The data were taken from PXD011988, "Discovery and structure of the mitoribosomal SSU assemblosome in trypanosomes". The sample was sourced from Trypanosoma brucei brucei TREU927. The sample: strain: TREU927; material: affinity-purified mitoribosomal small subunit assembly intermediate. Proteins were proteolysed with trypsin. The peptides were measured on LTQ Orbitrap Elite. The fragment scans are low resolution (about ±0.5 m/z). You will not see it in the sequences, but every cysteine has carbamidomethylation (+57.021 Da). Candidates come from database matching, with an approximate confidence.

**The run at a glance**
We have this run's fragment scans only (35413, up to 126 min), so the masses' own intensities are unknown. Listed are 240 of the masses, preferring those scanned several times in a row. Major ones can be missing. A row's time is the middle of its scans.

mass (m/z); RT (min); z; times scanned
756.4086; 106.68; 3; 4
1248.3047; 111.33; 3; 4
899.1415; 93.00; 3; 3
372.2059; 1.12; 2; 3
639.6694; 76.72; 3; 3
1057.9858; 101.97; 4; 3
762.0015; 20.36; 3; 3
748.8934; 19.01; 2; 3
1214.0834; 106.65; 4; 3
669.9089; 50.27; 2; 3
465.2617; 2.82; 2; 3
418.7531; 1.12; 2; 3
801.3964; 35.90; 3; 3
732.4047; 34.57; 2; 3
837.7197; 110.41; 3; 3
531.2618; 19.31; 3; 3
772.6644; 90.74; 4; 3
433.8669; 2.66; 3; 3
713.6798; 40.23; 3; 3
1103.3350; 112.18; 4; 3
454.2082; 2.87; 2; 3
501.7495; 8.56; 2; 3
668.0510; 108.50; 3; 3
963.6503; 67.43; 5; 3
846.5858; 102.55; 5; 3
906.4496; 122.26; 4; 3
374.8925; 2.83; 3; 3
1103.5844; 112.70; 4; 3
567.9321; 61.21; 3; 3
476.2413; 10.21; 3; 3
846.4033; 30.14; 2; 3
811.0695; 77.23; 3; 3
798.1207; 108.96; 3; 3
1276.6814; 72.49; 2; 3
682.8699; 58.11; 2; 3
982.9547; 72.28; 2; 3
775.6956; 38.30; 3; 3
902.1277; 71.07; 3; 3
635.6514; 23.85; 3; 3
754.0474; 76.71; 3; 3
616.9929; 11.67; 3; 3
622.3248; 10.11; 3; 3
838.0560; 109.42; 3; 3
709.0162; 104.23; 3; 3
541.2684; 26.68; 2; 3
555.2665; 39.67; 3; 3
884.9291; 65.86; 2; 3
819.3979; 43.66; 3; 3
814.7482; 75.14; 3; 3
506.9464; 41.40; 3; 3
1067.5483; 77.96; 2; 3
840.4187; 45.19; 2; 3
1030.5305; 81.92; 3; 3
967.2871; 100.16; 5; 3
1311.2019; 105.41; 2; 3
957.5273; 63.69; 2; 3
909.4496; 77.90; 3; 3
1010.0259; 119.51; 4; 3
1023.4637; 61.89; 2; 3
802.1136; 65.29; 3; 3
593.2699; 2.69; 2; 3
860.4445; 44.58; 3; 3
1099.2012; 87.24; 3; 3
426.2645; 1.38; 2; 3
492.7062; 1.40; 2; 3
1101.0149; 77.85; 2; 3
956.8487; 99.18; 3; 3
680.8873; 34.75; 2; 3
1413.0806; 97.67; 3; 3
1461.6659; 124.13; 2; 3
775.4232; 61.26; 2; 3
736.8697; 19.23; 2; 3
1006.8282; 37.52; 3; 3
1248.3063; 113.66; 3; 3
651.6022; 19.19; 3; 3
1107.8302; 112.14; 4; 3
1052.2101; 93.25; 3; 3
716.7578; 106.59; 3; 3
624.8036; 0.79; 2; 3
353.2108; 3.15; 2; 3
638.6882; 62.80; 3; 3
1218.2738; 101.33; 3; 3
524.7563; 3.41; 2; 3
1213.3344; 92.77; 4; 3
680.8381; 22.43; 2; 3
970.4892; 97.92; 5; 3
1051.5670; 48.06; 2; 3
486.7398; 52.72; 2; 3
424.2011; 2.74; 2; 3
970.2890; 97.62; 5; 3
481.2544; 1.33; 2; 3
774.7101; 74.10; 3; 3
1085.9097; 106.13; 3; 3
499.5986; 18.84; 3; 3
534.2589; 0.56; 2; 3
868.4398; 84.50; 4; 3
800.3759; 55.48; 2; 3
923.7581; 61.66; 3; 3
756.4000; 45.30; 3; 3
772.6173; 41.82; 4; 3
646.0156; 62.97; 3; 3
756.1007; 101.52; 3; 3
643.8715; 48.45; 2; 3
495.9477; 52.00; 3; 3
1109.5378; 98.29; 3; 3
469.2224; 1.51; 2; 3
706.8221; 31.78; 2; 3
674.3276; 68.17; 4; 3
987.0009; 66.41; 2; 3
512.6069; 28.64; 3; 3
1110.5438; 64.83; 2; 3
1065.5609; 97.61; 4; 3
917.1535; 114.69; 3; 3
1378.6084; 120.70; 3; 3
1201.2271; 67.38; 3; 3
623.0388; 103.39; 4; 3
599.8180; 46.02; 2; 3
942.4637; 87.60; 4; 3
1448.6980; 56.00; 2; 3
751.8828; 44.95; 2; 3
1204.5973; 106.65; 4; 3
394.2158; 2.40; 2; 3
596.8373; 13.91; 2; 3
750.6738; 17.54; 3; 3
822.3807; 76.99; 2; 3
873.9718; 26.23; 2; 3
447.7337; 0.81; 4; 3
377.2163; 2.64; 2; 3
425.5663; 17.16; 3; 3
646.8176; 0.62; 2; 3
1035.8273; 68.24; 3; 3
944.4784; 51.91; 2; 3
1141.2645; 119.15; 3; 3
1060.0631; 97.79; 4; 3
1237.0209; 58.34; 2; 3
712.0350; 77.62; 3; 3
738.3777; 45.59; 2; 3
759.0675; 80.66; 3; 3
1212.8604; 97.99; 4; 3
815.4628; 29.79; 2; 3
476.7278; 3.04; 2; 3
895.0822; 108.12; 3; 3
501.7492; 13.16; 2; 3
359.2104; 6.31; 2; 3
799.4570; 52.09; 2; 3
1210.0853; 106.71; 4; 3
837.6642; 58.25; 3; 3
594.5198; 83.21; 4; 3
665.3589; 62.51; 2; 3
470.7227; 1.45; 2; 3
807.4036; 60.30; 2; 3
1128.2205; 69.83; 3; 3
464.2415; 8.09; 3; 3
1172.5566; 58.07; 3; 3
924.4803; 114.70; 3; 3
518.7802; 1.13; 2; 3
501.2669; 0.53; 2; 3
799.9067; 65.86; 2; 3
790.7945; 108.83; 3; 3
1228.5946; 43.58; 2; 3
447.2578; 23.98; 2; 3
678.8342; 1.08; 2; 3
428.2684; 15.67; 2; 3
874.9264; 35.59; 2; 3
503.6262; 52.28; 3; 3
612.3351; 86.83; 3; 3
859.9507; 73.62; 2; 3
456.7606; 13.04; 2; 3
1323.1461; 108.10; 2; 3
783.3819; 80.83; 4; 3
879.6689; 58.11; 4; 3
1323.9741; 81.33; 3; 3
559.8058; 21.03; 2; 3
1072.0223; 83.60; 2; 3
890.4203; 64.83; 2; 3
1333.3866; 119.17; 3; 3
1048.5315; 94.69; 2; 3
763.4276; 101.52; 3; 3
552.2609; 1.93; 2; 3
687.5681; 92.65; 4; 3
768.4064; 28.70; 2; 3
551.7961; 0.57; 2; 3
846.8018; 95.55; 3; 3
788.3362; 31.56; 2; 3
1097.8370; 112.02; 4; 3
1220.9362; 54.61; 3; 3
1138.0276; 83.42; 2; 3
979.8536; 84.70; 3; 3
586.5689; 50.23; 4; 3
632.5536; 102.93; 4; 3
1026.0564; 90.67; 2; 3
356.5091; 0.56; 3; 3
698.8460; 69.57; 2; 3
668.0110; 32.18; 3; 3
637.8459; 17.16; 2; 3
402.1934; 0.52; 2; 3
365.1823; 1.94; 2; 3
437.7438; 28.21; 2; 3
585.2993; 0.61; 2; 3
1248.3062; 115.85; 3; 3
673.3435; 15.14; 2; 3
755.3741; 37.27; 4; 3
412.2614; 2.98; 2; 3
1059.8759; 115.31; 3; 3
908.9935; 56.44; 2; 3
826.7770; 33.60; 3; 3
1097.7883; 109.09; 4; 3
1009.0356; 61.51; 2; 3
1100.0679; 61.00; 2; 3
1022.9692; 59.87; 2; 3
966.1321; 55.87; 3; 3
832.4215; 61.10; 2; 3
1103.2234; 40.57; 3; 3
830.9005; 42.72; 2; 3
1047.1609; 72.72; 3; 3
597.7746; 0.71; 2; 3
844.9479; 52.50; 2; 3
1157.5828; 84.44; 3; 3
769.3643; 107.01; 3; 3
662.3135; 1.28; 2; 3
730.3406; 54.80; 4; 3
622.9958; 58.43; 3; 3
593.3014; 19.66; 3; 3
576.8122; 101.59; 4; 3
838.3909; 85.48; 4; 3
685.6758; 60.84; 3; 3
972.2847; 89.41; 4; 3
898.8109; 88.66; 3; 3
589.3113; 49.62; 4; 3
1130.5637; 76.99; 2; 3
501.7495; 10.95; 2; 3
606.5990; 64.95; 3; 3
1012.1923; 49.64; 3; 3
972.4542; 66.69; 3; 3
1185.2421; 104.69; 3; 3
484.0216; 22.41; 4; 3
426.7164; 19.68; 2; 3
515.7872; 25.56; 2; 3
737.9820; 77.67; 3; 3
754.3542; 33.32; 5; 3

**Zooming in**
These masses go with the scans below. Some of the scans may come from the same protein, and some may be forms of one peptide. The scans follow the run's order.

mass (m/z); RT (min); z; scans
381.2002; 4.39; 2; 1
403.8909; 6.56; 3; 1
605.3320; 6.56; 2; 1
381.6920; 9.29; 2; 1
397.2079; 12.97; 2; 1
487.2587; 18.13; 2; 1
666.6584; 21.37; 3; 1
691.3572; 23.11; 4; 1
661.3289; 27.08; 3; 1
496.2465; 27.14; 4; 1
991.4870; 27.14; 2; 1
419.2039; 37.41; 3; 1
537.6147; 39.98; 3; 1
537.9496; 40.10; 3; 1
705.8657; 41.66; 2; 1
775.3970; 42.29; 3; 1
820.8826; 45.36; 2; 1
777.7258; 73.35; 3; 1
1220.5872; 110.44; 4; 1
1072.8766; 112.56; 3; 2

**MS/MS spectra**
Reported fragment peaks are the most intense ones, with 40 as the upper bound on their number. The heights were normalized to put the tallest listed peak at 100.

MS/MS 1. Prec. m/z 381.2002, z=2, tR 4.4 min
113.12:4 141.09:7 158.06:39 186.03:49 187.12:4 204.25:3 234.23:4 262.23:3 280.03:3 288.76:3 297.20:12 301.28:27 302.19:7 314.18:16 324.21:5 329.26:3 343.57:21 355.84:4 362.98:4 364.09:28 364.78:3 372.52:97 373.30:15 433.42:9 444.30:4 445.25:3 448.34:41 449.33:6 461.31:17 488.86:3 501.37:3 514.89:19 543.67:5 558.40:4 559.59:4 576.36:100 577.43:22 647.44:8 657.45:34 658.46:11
Proposed peptides:
  NAQFPGK (prob. 99%)
Peaks accounted for:
113.12 4 ?
141.09 7 ?
158.06 39 a(2)
186.03 49 b(2)
187.12 4 ?
204.25 3 y(2)
234.23 4 ?
262.23 3 ?
280.03 3 ?
288.76 3 y(5) 2+
297.20 12 b(3)-NH3
301.28 27 y(3)
302.19 7 ?
314.18 16 b(3)
324.21 5 y(6) 2+
329.26 3 ?
343.57 21 ?
355.84 4 ?
362.98 4 ?
364.09 28 ?
364.78 3 ?
372.52 97 precursor-H2O 2+
373.30 15 ?
433.42 9 ?
444.30 4 b(4)-NH3
445.25 3 ?
448.34 41 y(4)
449.33 6 y(4) isotope
461.31 17 b(4)
488.86 3 ?
501.37 3 ?
514.89 19 ?
543.67 5 ?
558.40 4 ?
559.59 4 ?
576.36 100 y(5)
577.43 22 y(5) isotope
647.44 8 y(6)
657.45 34 ?
658.46 11 ?

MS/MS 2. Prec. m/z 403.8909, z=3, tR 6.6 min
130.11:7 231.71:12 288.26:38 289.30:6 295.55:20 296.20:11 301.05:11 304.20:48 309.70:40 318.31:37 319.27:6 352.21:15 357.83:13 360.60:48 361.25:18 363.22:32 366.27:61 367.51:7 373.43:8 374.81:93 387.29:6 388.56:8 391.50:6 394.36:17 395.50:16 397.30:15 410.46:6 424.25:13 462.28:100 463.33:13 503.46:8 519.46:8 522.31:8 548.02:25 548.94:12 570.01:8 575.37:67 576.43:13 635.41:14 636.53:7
Proposed peptides:
  AGHQQLLVTDK (prob. 99%)
Peaks accounted for:
130.11 7 y(1)-NH3
231.71 12 y(4) 2+
288.26 38 y(5) 2+
289.30 6 ?
295.55 20 ?
296.20 11 ?
301.05 11 ?
304.20 48 ?
309.70 40 ?
318.31 37 b(6) 2+
319.27 6 ?
352.21 15 ?
357.83 13 ?
360.60 48 ?
361.25 18 y(9) 3+
363.22 32 y(3)
366.27 61 ?
367.51 7 ?
373.43 8 ?
374.81 93 b(7) 2+
387.29 6 ?
388.56 8 ?
391.50 6 ?
394.36 17 ?
395.50 16 ?
397.30 15 ?
410.46 6 ?
424.25 13 b(8) 2+
462.28 100 y(4)
463.33 13 y(4) isotope
503.46 8 ?
519.46 8 ?
522.31 8 b(5)
548.02 25 ?
548.94 12 ?
570.01 8 y(10) 2+
575.37 67 y(5)
576.43 13 y(5) isotope
635.41 14 b(6)
636.53 7 b(6) isotope

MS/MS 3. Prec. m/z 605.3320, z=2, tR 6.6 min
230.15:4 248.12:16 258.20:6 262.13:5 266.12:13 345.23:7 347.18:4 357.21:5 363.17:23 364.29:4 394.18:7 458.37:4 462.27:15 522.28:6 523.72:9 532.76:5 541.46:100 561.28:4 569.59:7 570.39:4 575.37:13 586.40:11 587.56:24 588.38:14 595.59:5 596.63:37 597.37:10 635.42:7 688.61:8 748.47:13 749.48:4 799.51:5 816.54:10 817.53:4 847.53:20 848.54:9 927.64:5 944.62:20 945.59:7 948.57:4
Same neutral mass as scan 2, in a different charge state and at about the same time. The peaks in common include that scan's b(5), b(6), y(3), y(4) and y(5).
Proposed peptides:
  AGHQQLLVTDK (prob. 99%)
Peaks accounted for:
230.15 4 ?
248.12 16 b(3)-H2O
258.20 6 ?
262.13 5 y(2)
266.12 13 b(3)
345.23 7 y(3)-H2O
347.18 4 ?
357.21 5 ?
363.17 23 y(3)
364.29 4 y(3) isotope
394.18 7 b(4)
458.37 4 ?
462.27 15 y(4)
522.28 6 b(5)
523.72 9 ?
532.76 5 ?
541.46 100 y(9) 2+
561.28 4 ?
569.59 7 ?
570.39 4 ?
575.37 13 y(5)
586.40 11 ?
587.56 24 ?
588.38 14 ?
595.59 5 ?
596.63 37 precursor-H2O 2+
597.37 10 ?
635.42 7 b(6)
688.61 8 y(6)
748.47 13 b(7)
749.48 4 b(7) isotope
799.51 5 y(7)-NH3
816.54 10 y(7)
817.53 4 y(7) isotope
847.53 20 b(8)
848.54 9 b(8) isotope
927.64 5 y(8)-NH3
944.62 20 y(8)
945.59 7 y(8) isotope
948.57 4 b(9)

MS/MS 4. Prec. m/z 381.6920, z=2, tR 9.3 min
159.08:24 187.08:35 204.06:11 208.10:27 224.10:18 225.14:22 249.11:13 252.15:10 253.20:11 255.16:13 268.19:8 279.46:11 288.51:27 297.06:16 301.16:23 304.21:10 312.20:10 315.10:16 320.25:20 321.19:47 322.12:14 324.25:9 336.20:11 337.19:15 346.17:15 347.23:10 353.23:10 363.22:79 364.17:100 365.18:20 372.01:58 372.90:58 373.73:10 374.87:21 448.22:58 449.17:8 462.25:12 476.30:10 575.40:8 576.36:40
Relative to scan 1, the neutral mass is about 0.98 Da heavier. Shared peaks include scan 1's y(2), y(3), y(4), y(5) and y(6) 2+.
Proposed peptides:
  N(+0.98)AQFPGK (prob. 99%)
Peaks accounted for:
159.08 24 a(2)
187.08 35 b(2)
204.06 11 y(2)
208.10 27 ?
224.10 18 ?
225.14 22 ?
249.11 13 ?
252.15 10 ?
253.20 11 ?
255.16 13 ?
268.19 8 ?
279.46 11 ?
288.51 27 ?
297.06 16 b(3)-H2O
301.16 23 y(3)
304.21 10 ?
312.20 10 ?
315.10 16 b(3)
320.25 20 ?
321.19 47 ?
322.12 14 ?
324.25 9 y(6) 2+
336.20 11 ?
337.19 15 ?
346.17 15 ?
347.23 10 ?
353.23 10 ?
363.22 79 ?
364.17 100 ?
365.18 20 ?
372.01 58 ?
372.90 58 precursor-H2O 2+
373.73 10 ?
374.87 21 ?
448.22 58 y(4)
449.17 8 y(4) isotope
462.25 12 b(4)
476.30 10 ?
575.40 8 ?
576.36 40 y(5)

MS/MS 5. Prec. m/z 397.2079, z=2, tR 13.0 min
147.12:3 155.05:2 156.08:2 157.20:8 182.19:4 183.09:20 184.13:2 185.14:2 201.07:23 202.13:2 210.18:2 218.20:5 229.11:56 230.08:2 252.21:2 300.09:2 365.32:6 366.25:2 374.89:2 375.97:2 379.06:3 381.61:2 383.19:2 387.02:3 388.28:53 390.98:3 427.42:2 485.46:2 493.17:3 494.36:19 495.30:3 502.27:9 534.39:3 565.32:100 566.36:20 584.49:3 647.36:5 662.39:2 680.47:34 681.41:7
Proposed peptides:
  LDAEFAK (prob. 99%)
Peaks accounted for:
147.12 3 y(1)
155.05 2 ?
156.08 2 ?
157.20 8 ?
182.19 4 ?
183.09 20 ?
184.13 2 ?
185.14 2 ?
201.07 23 a(2) or y(2)-NH3
202.13 2 ?
210.18 2 ?
218.20 5 y(2)
229.11 56 b(2)
230.08 2 ?
252.21 2 ?
300.09 2 b(3)
365.32 6 y(3)
366.25 2 y(3) isotope
374.89 2 ?
375.97 2 ?
379.06 3 ?
381.61 2 ?
383.19 2 ?
387.02 3 ?
388.28 53 precursor-H2O 2+
390.98 3 ?
427.42 2 ?
485.46 2 ?
493.17 3 ?
494.36 19 y(4)
495.30 3 y(4) isotope
502.27 9 ?
534.39 3 ?
565.32 100 y(5)
566.36 20 y(5) isotope
584.49 3 ?
647.36 5 b(6)
662.39 2 y(6)-H2O
680.47 34 y(6)
681.41 7 y(6) isotope

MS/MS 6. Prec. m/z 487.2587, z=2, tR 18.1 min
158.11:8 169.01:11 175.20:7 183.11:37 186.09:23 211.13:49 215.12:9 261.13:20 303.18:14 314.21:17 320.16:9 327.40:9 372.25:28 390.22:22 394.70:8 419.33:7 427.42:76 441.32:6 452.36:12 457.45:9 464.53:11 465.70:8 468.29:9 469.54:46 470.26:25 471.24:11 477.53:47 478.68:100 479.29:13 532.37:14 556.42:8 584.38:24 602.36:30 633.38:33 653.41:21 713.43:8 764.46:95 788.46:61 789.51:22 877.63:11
Proposed peptides:
  GQWLVENK (prob. 95%)
Peaks accounted for:
158.11 8 a(2)
169.01 11 b(2)-NH3
175.20 7 ?
183.11 37 ?
186.09 23 b(2)
211.13 49 ?
215.12 9 ?
261.13 20 y(2)
303.18 14 ?
314.21 17 ?
320.16 9 ?
327.40 9 ?
372.25 28 b(3) or y(3)-H2O
390.22 22 y(3)
394.70 8 y(6) 2+
419.33 7 ?
427.42 76 ?
441.32 6 ?
452.36 12 ?
457.45 9 ?
464.53 11 ?
465.70 8 ?
468.29 9 b(4)-NH3
469.54 46 ?
470.26 25 ?
471.24 11 ?
477.53 47 ?
478.68 100 precursor-H2O 2+
479.29 13 ?
532.37 14 ?
556.42 8 ?
584.38 24 b(5)
602.36 30 y(5)
633.38 33 ?
653.41 21 ?
713.43 8 b(6)
764.46 95 ?
788.46 61 y(6)
789.51 22 y(6) isotope
877.63 11 ?

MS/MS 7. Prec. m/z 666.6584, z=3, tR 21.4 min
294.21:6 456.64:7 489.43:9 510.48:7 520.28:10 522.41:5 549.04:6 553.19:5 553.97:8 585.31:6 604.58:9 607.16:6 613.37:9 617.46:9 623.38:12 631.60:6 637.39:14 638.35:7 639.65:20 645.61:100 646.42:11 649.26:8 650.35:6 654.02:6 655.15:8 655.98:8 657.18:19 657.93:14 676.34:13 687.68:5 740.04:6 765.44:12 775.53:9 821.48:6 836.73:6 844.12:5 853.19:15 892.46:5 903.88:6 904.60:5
Proposed peptides:
  RFFADKPDEATLSPEM(+15.99)K (prob. 99%)
Peaks accounted for:
294.21 6 y(2)
456.64 7 ?
489.43 9 b(8) 2+
510.48 7 ?
520.28 10 y(4)
522.41 5 b(4)
549.04 6 ?
553.19 5 ?
553.97 8 b(9) 2+
585.31 6 ?
604.58 9 ?
607.16 6 ?
613.37 9 ?
617.46 9 y(11) 2+
623.38 12 ?
631.60 6 ?
637.39 14 b(5)
638.35 7 b(5) isotope
639.65 20 b(11) 2+
645.61 100 ?
646.42 11 ?
649.26 8 ?
650.35 6 ?
654.02 6 ?
655.15 8 ?
655.98 8 ?
657.18 19 ?
657.93 14 ?
676.34 13 ?
687.68 5 ?
740.04 6 b(13) 2+
765.44 12 b(6)
775.53 9 ?
821.48 6 y(7)
836.73 6 ?
844.12 5 ?
853.19 15 b(15) 2+
892.46 5 y(8)
903.88 6 ?
904.60 5 ?

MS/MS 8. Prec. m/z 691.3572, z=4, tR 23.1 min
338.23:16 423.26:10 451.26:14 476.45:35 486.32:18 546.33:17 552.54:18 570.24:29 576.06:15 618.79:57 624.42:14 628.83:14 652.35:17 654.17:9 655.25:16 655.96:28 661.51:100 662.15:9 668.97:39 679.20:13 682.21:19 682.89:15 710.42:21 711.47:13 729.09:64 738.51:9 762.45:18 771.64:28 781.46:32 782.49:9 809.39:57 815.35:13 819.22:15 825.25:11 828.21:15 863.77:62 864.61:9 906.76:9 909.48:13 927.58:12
Proposed peptides:
  RRLEASTHPPPVDPTAQQACVLYR (prob. 99%)
Peaks accounted for:
338.23 16 y(2)
423.26 10 ?
451.26 14 y(3)
476.45 35 b(8) 2+
486.32 18 ?
546.33 17 ?
552.54 18 b(15) 3+
570.24 29 ?
576.06 15 ?
618.79 57 b(17) 3+
624.42 14 ?
628.83 14 ?
652.35 17 ?
654.17 9 y(11) 2+
655.25 16 ?
655.96 28 ?
661.51 100 b(18) 3+
662.15 9 ?
668.97 39 ?
679.20 13 ?
682.21 19 ?
682.89 15 ?
710.42 21 y(5)
711.47 13 ?
729.09 64 b(13) 2+
738.51 9 ?
762.45 18 ?
771.64 28 b(21) 3+
781.46 32 y(6)
782.49 9 y(6) isotope
809.39 57 y(14) 2+ or b(22) 3+
815.35 13 ?
819.22 15 ?
825.25 11 ?
828.21 15 b(15) 2+
863.77 62 b(16) 2+ or b(23) 3+
864.61 9 ?
906.76 9 y(16) 2+
909.48 13 y(7)
927.58 12 b(17) 2+

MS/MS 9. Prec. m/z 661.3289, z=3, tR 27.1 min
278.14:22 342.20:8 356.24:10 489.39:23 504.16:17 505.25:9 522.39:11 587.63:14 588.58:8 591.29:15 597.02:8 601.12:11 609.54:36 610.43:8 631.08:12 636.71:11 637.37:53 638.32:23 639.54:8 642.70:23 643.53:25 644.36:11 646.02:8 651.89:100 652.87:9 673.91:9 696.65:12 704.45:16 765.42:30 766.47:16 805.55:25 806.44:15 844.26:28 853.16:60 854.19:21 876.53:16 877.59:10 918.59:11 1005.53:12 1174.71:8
Compared with scan 7, the neutral mass is about 15.99 Da lighter. The peaks in common include scan 7's b(4), b(5), b(6), b(8) 2+ and b(15) 2+. Moved by the same mass, divided by the ion's charge: scan 7's y(2) to 278.14, y(7) to 805.55, y(8) to 876.53, y(11) 2+ to 609.54.
Proposed peptides:
  RFFADKPDEATLSPEMK (prob. 99%)
Peaks accounted for:
278.14 22 y(2)
342.20 8 ?
356.24 10 ?
489.39 23 b(8) 2+
504.16 17 ?
505.25 9 ?
522.39 11 b(4)
587.63 14 ?
588.58 8 ?
591.29 15 y(5)
597.02 8 ?
601.12 11 ?
609.54 36 y(11) 2+
610.43 8 ?
631.08 12 b(11)-H2O 2+
636.71 11 ?
637.37 53 b(5)
638.32 23 b(5) isotope
639.54 8 ?
642.70 23 ?
643.53 25 ?
644.36 11 ?
646.02 8 ?
651.89 100 ?
652.87 9 ?
673.91 9 ?
696.65 12 b(12) 2+
704.45 16 y(6)
765.42 30 b(6)
766.47 16 ?
805.55 25 y(7)
806.44 15 y(7) isotope
844.26 28 ?
853.16 60 b(15) 2+
854.19 21 ?
876.53 16 y(8)
877.59 10 y(8) isotope
918.59 11 b(16) 2+
1005.53 12 y(9)
1174.71 8 ?

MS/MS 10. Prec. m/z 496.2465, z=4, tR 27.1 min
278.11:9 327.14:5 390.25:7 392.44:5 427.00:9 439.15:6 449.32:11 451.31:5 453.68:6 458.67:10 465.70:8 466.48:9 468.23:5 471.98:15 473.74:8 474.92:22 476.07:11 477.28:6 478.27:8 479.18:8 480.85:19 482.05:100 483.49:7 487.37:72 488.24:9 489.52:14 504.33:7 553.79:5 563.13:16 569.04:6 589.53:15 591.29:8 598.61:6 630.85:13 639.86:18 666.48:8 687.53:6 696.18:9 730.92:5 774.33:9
Same neutral mass as scan 9, in a different charge state and at about the same time. Recurring here: scan 9's b(8) 2+, y(2) and y(5).
Proposed peptides:
  RFFADKPDEATLSPEMK (prob. 99%)
Peaks accounted for:
278.11 9 y(2)
327.14 5 ?
390.25 7 y(3)-NH3
392.44 5 ?
427.00 9 b(11) 3+
439.15 6 ?
449.32 11 ?
451.31 5 b(3)
453.68 6 ?
458.67 10 ?
465.70 8 ?
466.48 9 ?
468.23 5 ?
471.98 15 ?
473.74 8 ?
474.92 22 ?
476.07 11 ?
477.28 6 ?
478.27 8 ?
479.18 8 ?
480.85 19 ?
482.05 100 ?
483.49 7 ?
487.37 72 y(4)-NH3 or y(13) 3+
488.24 9 ?
489.52 14 b(8) 2+
504.33 7 ?
553.79 5 b(9) 2+
563.13 16 ?
569.04 6 ?
589.53 15 b(10) 2+
591.29 8 y(5)
598.61 6 ?
630.85 13 b(11)-H2O 2+
639.86 18 b(11) 2+
666.48 8 ?
687.53 6 ?
696.18 9 ?
730.92 5 ?
774.33 9 ?

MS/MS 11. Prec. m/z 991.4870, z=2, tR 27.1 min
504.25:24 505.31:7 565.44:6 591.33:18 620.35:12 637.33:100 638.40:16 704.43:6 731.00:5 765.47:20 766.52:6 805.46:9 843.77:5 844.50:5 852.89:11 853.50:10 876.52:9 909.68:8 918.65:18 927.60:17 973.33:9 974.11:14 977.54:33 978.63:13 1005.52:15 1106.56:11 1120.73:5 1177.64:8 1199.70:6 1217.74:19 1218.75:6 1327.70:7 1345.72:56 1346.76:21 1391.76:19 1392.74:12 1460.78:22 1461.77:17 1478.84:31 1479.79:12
Same neutral mass as scan 9, in a different charge state and at about the same time. Recurring here: scan 9's b(5), b(6), b(16) 2+, y(5), y(6), y(7), y(8) and y(9).
Proposed peptides:
  RFFADKPDEATLSPEMK (prob. 99%)
Peaks accounted for:
504.25 24 y(4)
505.31 7 ?
565.44 6 ?
591.33 18 y(5)
620.35 12 b(5)-NH3
637.33 100 b(5)
638.40 16 b(5) isotope
704.43 6 y(6)
731.00 5 ?
765.47 20 b(6)
766.52 6 ?
805.46 9 y(7)
843.77 5 ?
844.50 5 b(7)-H2O
852.89 11 ?
853.50 10 ?
876.52 9 y(8)
909.68 8 ?
918.65 18 b(16) 2+
927.60 17 ?
973.33 9 ?
974.11 14 ?
977.54 33 b(8)
978.63 13 b(8) isotope
1005.52 15 y(9)
1106.56 11 b(9)
1120.73 5 y(10)
1177.64 8 b(10)
1199.70 6 y(11)-H2O
1217.74 19 y(11)
1218.75 6 y(11) isotope
1327.70 7 y(12)-H2O
1345.72 56 y(12)
1346.76 21 y(12) isotope
1391.76 19 b(12)
1392.74 12 b(12) isotope
1460.78 22 y(13)
1461.77 17 ?
1478.84 31 b(13)
1479.79 12 b(13) isotope

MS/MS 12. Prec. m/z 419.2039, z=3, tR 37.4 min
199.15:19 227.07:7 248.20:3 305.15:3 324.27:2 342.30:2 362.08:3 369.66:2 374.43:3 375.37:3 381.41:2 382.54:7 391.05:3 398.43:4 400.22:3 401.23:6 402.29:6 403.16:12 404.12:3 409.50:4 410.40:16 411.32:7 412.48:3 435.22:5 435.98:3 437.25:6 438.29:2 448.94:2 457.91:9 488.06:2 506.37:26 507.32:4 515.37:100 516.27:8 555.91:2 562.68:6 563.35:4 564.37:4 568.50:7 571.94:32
Proposed peptides: no confident match

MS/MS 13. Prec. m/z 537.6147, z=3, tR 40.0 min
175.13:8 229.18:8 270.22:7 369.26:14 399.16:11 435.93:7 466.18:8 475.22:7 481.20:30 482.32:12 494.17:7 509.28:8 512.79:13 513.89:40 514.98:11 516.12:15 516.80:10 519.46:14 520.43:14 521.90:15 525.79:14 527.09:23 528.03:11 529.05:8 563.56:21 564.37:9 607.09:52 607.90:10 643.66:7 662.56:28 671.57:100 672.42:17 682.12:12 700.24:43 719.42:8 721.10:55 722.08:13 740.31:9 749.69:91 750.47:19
Proposed peptides:
  LGVESVGCDVLLGHR (prob. 99%)
Peaks accounted for:
175.13 8 y(1)
229.18 8 ?
270.22 7 b(3)
369.26 14 y(3)
399.16 11 b(4)
435.93 7 ?
466.18 8 ?
475.22 7 ?
481.20 30 y(13) 3+
482.32 12 ?
494.17 7 ?
509.28 8 ?
512.79 13 ?
513.89 40 y(9) 2+
514.98 11 ?
516.12 15 ?
516.80 10 ?
519.46 14 ?
520.43 14 ?
521.90 15 ?
525.79 14 ?
527.09 23 ?
528.03 11 ?
529.05 8 ?
563.56 21 y(10) 2+
564.37 9 ?
607.09 52 y(11) 2+
607.90 10 ?
643.66 7 ?
662.56 28 ?
671.57 100 y(12) 2+
672.42 17 ?
682.12 12 ?
700.24 43 ?
719.42 8 ?
721.10 55 y(13) 2+
722.08 13 ?
740.31 9 ?
749.69 91 y(14) 2+
750.47 19 ?

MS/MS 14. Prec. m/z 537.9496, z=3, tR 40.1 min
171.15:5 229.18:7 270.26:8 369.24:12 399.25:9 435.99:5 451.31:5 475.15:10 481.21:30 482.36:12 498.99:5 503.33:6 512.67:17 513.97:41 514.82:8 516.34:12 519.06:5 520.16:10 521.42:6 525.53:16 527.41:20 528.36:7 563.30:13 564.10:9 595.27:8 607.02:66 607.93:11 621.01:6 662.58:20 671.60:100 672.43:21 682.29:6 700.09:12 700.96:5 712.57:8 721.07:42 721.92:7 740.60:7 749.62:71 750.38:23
Proposed peptides:
  LGVESVGCDVLLGHR at M+1 (prob. 99%)
Peaks accounted for:
171.15 5 b(2)
229.18 7 ?
270.26 8 b(3)
369.24 12 y(3)
399.25 9 b(4)
435.99 5 ?
451.31 5 ?
475.15 10 ?
481.21 30 y(13) 3+
482.36 12 ?
498.99 5 ?
503.33 6 ?
512.67 17 ?
513.97 41 y(9) 2+
514.82 8 ?
516.34 12 ?
519.06 5 ?
520.16 10 ?
521.42 6 ?
525.53 16 ?
527.41 20 ?
528.36 7 ?
563.30 13 y(10) 2+
564.10 9 ?
595.27 8 y(5)
607.02 66 y(11) 2+
607.93 11 ?
621.01 6 ?
662.58 20 y(12)-H2O 2+
671.60 100 y(12) 2+
672.43 21 ?
682.29 6 ?
700.09 12 ?
700.96 5 ?
712.57 8 ?
721.07 42 y(13) 2+
721.92 7 ?
740.60 7 y(14)-H2O 2+
749.62 71 y(14) 2+
750.38 23 ?

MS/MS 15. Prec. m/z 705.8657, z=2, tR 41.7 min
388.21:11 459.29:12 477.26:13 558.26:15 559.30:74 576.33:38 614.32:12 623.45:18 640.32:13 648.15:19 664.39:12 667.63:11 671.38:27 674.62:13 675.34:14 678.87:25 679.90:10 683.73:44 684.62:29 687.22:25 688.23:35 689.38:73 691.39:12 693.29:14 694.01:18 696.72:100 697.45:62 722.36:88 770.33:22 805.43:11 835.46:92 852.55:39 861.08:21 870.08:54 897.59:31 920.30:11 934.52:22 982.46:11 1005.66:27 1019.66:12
Proposed peptides:
  EYIAVLYPEASR (prob. 90%)
Peaks accounted for:
388.21 11 b(3)-H2O
459.29 12 b(4)-H2O
477.26 13 b(4)
558.26 15 b(5)-H2O
559.30 74 y(5)
576.33 38 b(5)
614.32 12 ?
623.45 18 ?
640.32 13 ?
648.15 19 ?
664.39 12 ?
667.63 11 ?
671.38 27 b(6)-H2O
674.62 13 ?
675.34 14 ?
678.87 25 ?
679.90 10 ?
683.73 44 ?
684.62 29 ?
687.22 25 ?
688.23 35 ?
689.38 73 b(6)
691.39 12 ?
693.29 14 ?
694.01 18 ?
696.72 100 precursor-H2O 2+
697.45 62 ?
722.36 88 y(6)
770.33 22 ?
805.43 11 ?
835.46 92 y(7)
852.55 39 b(7)
861.08 21 ?
870.08 54 ?
897.59 31 ?
920.30 11 ?
934.52 22 y(8)
982.46 11 ?
1005.66 27 y(9)
1019.66 12 ?

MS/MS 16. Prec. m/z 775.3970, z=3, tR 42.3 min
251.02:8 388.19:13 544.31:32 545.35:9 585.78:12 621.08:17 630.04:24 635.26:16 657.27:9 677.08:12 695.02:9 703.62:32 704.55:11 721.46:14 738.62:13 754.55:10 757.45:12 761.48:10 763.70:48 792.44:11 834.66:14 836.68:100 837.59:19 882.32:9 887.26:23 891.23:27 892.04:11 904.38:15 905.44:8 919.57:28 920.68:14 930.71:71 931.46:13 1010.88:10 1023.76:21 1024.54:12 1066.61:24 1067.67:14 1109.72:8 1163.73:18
Proposed peptides:
  TVVRPASNSCSVFFDIPAAGTK (prob. 60%)
Peaks accounted for:
251.02 8 ?
388.19 13 ?
544.31 32 y(6)
545.35 9 y(6) isotope
585.78 12 ?
621.08 17 b(12)-H2O 2+
630.04 24 b(12) 2+
635.26 16 ?
657.27 9 y(7)
677.08 12 ?
695.02 9 ?
703.62 32 b(13) 2+
704.55 11 ?
721.46 14 ?
738.62 13 ?
754.55 10 y(8)-H2O
757.45 12 ?
761.48 10 ?
763.70 48 ?
792.44 11 ?
834.66 14 b(15) 2+
836.68 100 ?
837.59 19 ?
882.32 9 ?
887.26 23 ?
891.23 27 b(16) 2+
892.04 11 ?
904.38 15 ?
905.44 8 ?
919.57 28 y(9)
920.68 14 y(9) isotope
930.71 71 b(17)-H2O 2+
931.46 13 ?
1010.88 10 b(19) 2+
1023.76 21 ?
1024.54 12 ?
1066.61 24 y(10)
1067.67 14 y(10) isotope
1109.72 8 ?
1163.73 18 ?

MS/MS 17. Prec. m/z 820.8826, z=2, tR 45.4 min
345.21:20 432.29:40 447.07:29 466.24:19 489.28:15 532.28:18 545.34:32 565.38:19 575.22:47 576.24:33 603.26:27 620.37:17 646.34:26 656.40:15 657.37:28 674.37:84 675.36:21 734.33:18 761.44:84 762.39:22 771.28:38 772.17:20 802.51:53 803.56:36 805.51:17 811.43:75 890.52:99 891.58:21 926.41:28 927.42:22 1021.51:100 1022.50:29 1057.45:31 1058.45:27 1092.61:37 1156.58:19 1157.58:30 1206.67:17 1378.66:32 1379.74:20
Proposed peptides:
  VYGDNAMESELSGLR (prob. 99%)
Peaks accounted for:
345.21 20 y(3)
432.29 40 y(4)
447.07 29 ?
466.24 19 ?
489.28 15 ?
532.28 18 b(5)-NH3
545.34 32 y(5)
565.38 19 ?
575.22 47 ?
576.24 33 ?
603.26 27 b(6)-NH3
620.37 17 b(6)
646.34 26 ?
656.40 15 y(6)-H2O
657.37 28 y(6)-NH3
674.37 84 y(6)
675.36 21 y(6) isotope
734.33 18 b(7)-NH3
761.44 84 y(7)
762.39 22 y(7) isotope
771.28 38 y(14) 2+
772.17 20 ?
802.51 53 ?
803.56 36 ?
805.51 17 ?
811.43 75 precursor-H2O 2+
890.52 99 y(8)
891.58 21 y(8) isotope
926.41 28 ?
927.42 22 ?
1021.51 100 y(9)
1022.50 29 y(9) isotope
1057.45 31 ?
1058.45 27 ?
1092.61 37 y(10)
1156.58 19 ?
1157.58 30 ?
1206.67 17 y(11)
1378.66 32 y(13)
1379.74 20 y(13) isotope

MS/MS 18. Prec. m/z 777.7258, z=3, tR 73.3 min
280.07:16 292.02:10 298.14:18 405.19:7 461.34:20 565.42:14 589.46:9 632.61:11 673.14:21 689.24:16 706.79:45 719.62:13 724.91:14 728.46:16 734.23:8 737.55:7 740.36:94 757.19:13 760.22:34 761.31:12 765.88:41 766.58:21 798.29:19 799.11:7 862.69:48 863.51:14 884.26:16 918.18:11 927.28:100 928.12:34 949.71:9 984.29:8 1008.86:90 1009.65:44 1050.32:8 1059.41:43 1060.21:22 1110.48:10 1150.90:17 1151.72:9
Proposed peptides:
  (+42.01)-ATTYEEFAAKLDRLDAEFAK (prob. 90%)
Peaks accounted for:
280.07 16 ?
292.02 10 ?
298.14 18 b(3)-H2O
405.19 7 ?
461.34 20 b(4)-H2O
565.42 14 y(5)
589.46 9 y(10) 2+
632.61 11 ?
673.14 21 ?
689.24 16 y(12) 2+
706.79 45 y(18) 3+
719.62 13 ?
724.91 14 ?
728.46 16 ?
734.23 8 ?
737.55 7 b(6)
740.36 94 y(19) 3+
757.19 13 ?
760.22 34 ?
761.31 12 ?
765.88 41 ?
766.58 21 ?
798.29 19 y(14) 2+
799.11 7 ?
862.69 48 y(15) 2+
863.51 14 ?
884.26 16 b(7) or b(15) 2+
918.18 11 y(16)-H2O 2+
927.28 100 y(16) 2+
928.12 34 ?
949.71 9 y(8)
984.29 8 b(17) 2+
1008.86 90 y(17) 2+
1009.65 44 ?
1050.32 8 ?
1059.41 43 y(18) 2+
1060.21 22 ?
1110.48 10 ?
1150.90 17 ?
1151.72 9 ?

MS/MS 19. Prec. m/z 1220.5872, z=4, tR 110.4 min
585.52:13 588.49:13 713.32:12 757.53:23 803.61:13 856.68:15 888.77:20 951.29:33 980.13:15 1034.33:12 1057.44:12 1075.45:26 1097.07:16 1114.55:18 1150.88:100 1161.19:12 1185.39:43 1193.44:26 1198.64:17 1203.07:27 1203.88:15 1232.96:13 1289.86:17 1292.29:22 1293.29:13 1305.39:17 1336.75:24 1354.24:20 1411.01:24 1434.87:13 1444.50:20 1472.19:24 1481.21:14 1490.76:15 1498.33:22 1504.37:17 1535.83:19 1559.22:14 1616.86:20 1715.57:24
Proposed peptides: unassigned

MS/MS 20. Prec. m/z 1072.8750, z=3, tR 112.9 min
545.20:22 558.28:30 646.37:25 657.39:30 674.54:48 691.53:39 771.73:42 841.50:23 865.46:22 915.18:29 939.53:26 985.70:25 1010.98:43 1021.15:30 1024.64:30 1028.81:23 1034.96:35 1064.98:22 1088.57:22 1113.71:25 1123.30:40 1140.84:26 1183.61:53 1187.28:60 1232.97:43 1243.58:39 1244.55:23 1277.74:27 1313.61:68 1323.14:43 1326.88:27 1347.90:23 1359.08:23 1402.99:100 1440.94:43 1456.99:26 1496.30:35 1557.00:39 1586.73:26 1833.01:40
Proposed peptides: none found

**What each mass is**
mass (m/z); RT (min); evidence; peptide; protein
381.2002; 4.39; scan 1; NAQFPGK; KMP-11/1
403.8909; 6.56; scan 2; AGHQQLLVTDK; Tb07.5F10.320
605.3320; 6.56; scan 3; AGHQQLLVTDK; Tb07.5F10.320
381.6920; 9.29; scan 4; N(+0.98)AQFPGK; KMP-11/1
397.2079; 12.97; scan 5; LDAEFAK; KMP-11/1
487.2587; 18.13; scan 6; GQWLVENK; Tb07.5F10.320
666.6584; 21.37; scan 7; RFFADKPDEATLSPEM(+15.99)K; KMP-11/1
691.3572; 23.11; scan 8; RRLEASTHPPPVDPTAQQACVLYR; Tb07.5F10.320
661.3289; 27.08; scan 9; RFFADKPDEATLSPEMK; KMP-11/1
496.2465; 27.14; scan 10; RFFADKPDEATLSPEMK; KMP-11/1
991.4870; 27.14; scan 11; RFFADKPDEATLSPEMK; KMP-11/1
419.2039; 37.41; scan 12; no label; -
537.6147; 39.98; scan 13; LGVESVGCDVLLGHR; Tb04.26G5.310
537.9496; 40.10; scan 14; LGVESVGCDVLLGHR at M+1; Tb04.26G5.310
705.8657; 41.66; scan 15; EYIAVLYPEASR; Tb04.26G5.310
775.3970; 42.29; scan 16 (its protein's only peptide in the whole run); TVVRPASNSCSVFFDIPAAGTK (uncertain); Bifunctional dihydrofolate reductase-thymidylate synthase (Q27783), if the peptide is right (rests on one peptide)
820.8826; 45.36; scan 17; VYGDNAMESELSGLR; Tb04.26G5.310
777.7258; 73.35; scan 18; (+42.01)-ATTYEEFAAKLDRLDAEFAK; KMP-11/1
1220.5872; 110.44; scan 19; no label; -
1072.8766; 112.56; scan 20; no label; -

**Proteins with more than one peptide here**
- Scans 1, 4, 5, 7, 9, 10, 11 and 18: 4 peptides of Kinetoplastid membrane protein 11 (KMP-11/1, P69300). These scans cover residues 2-21, 29-45 and 86-92 of its 92 residues.
- Scans 2, 3, 6 and 8: 3 peptides of Uncharacterized protein (Tb07.5F10.320, Q57UQ1). These scans cover residues 36-59, 64-74 and 104-111 of its 116 residues.
- Scans 13, 14, 15 and 17: 3 peptides of Uncharacterized protein (Tb04.26G5.310, Q585J7). These scans cover residues 189-200, 318-332 and 579-593 of its 710 residues.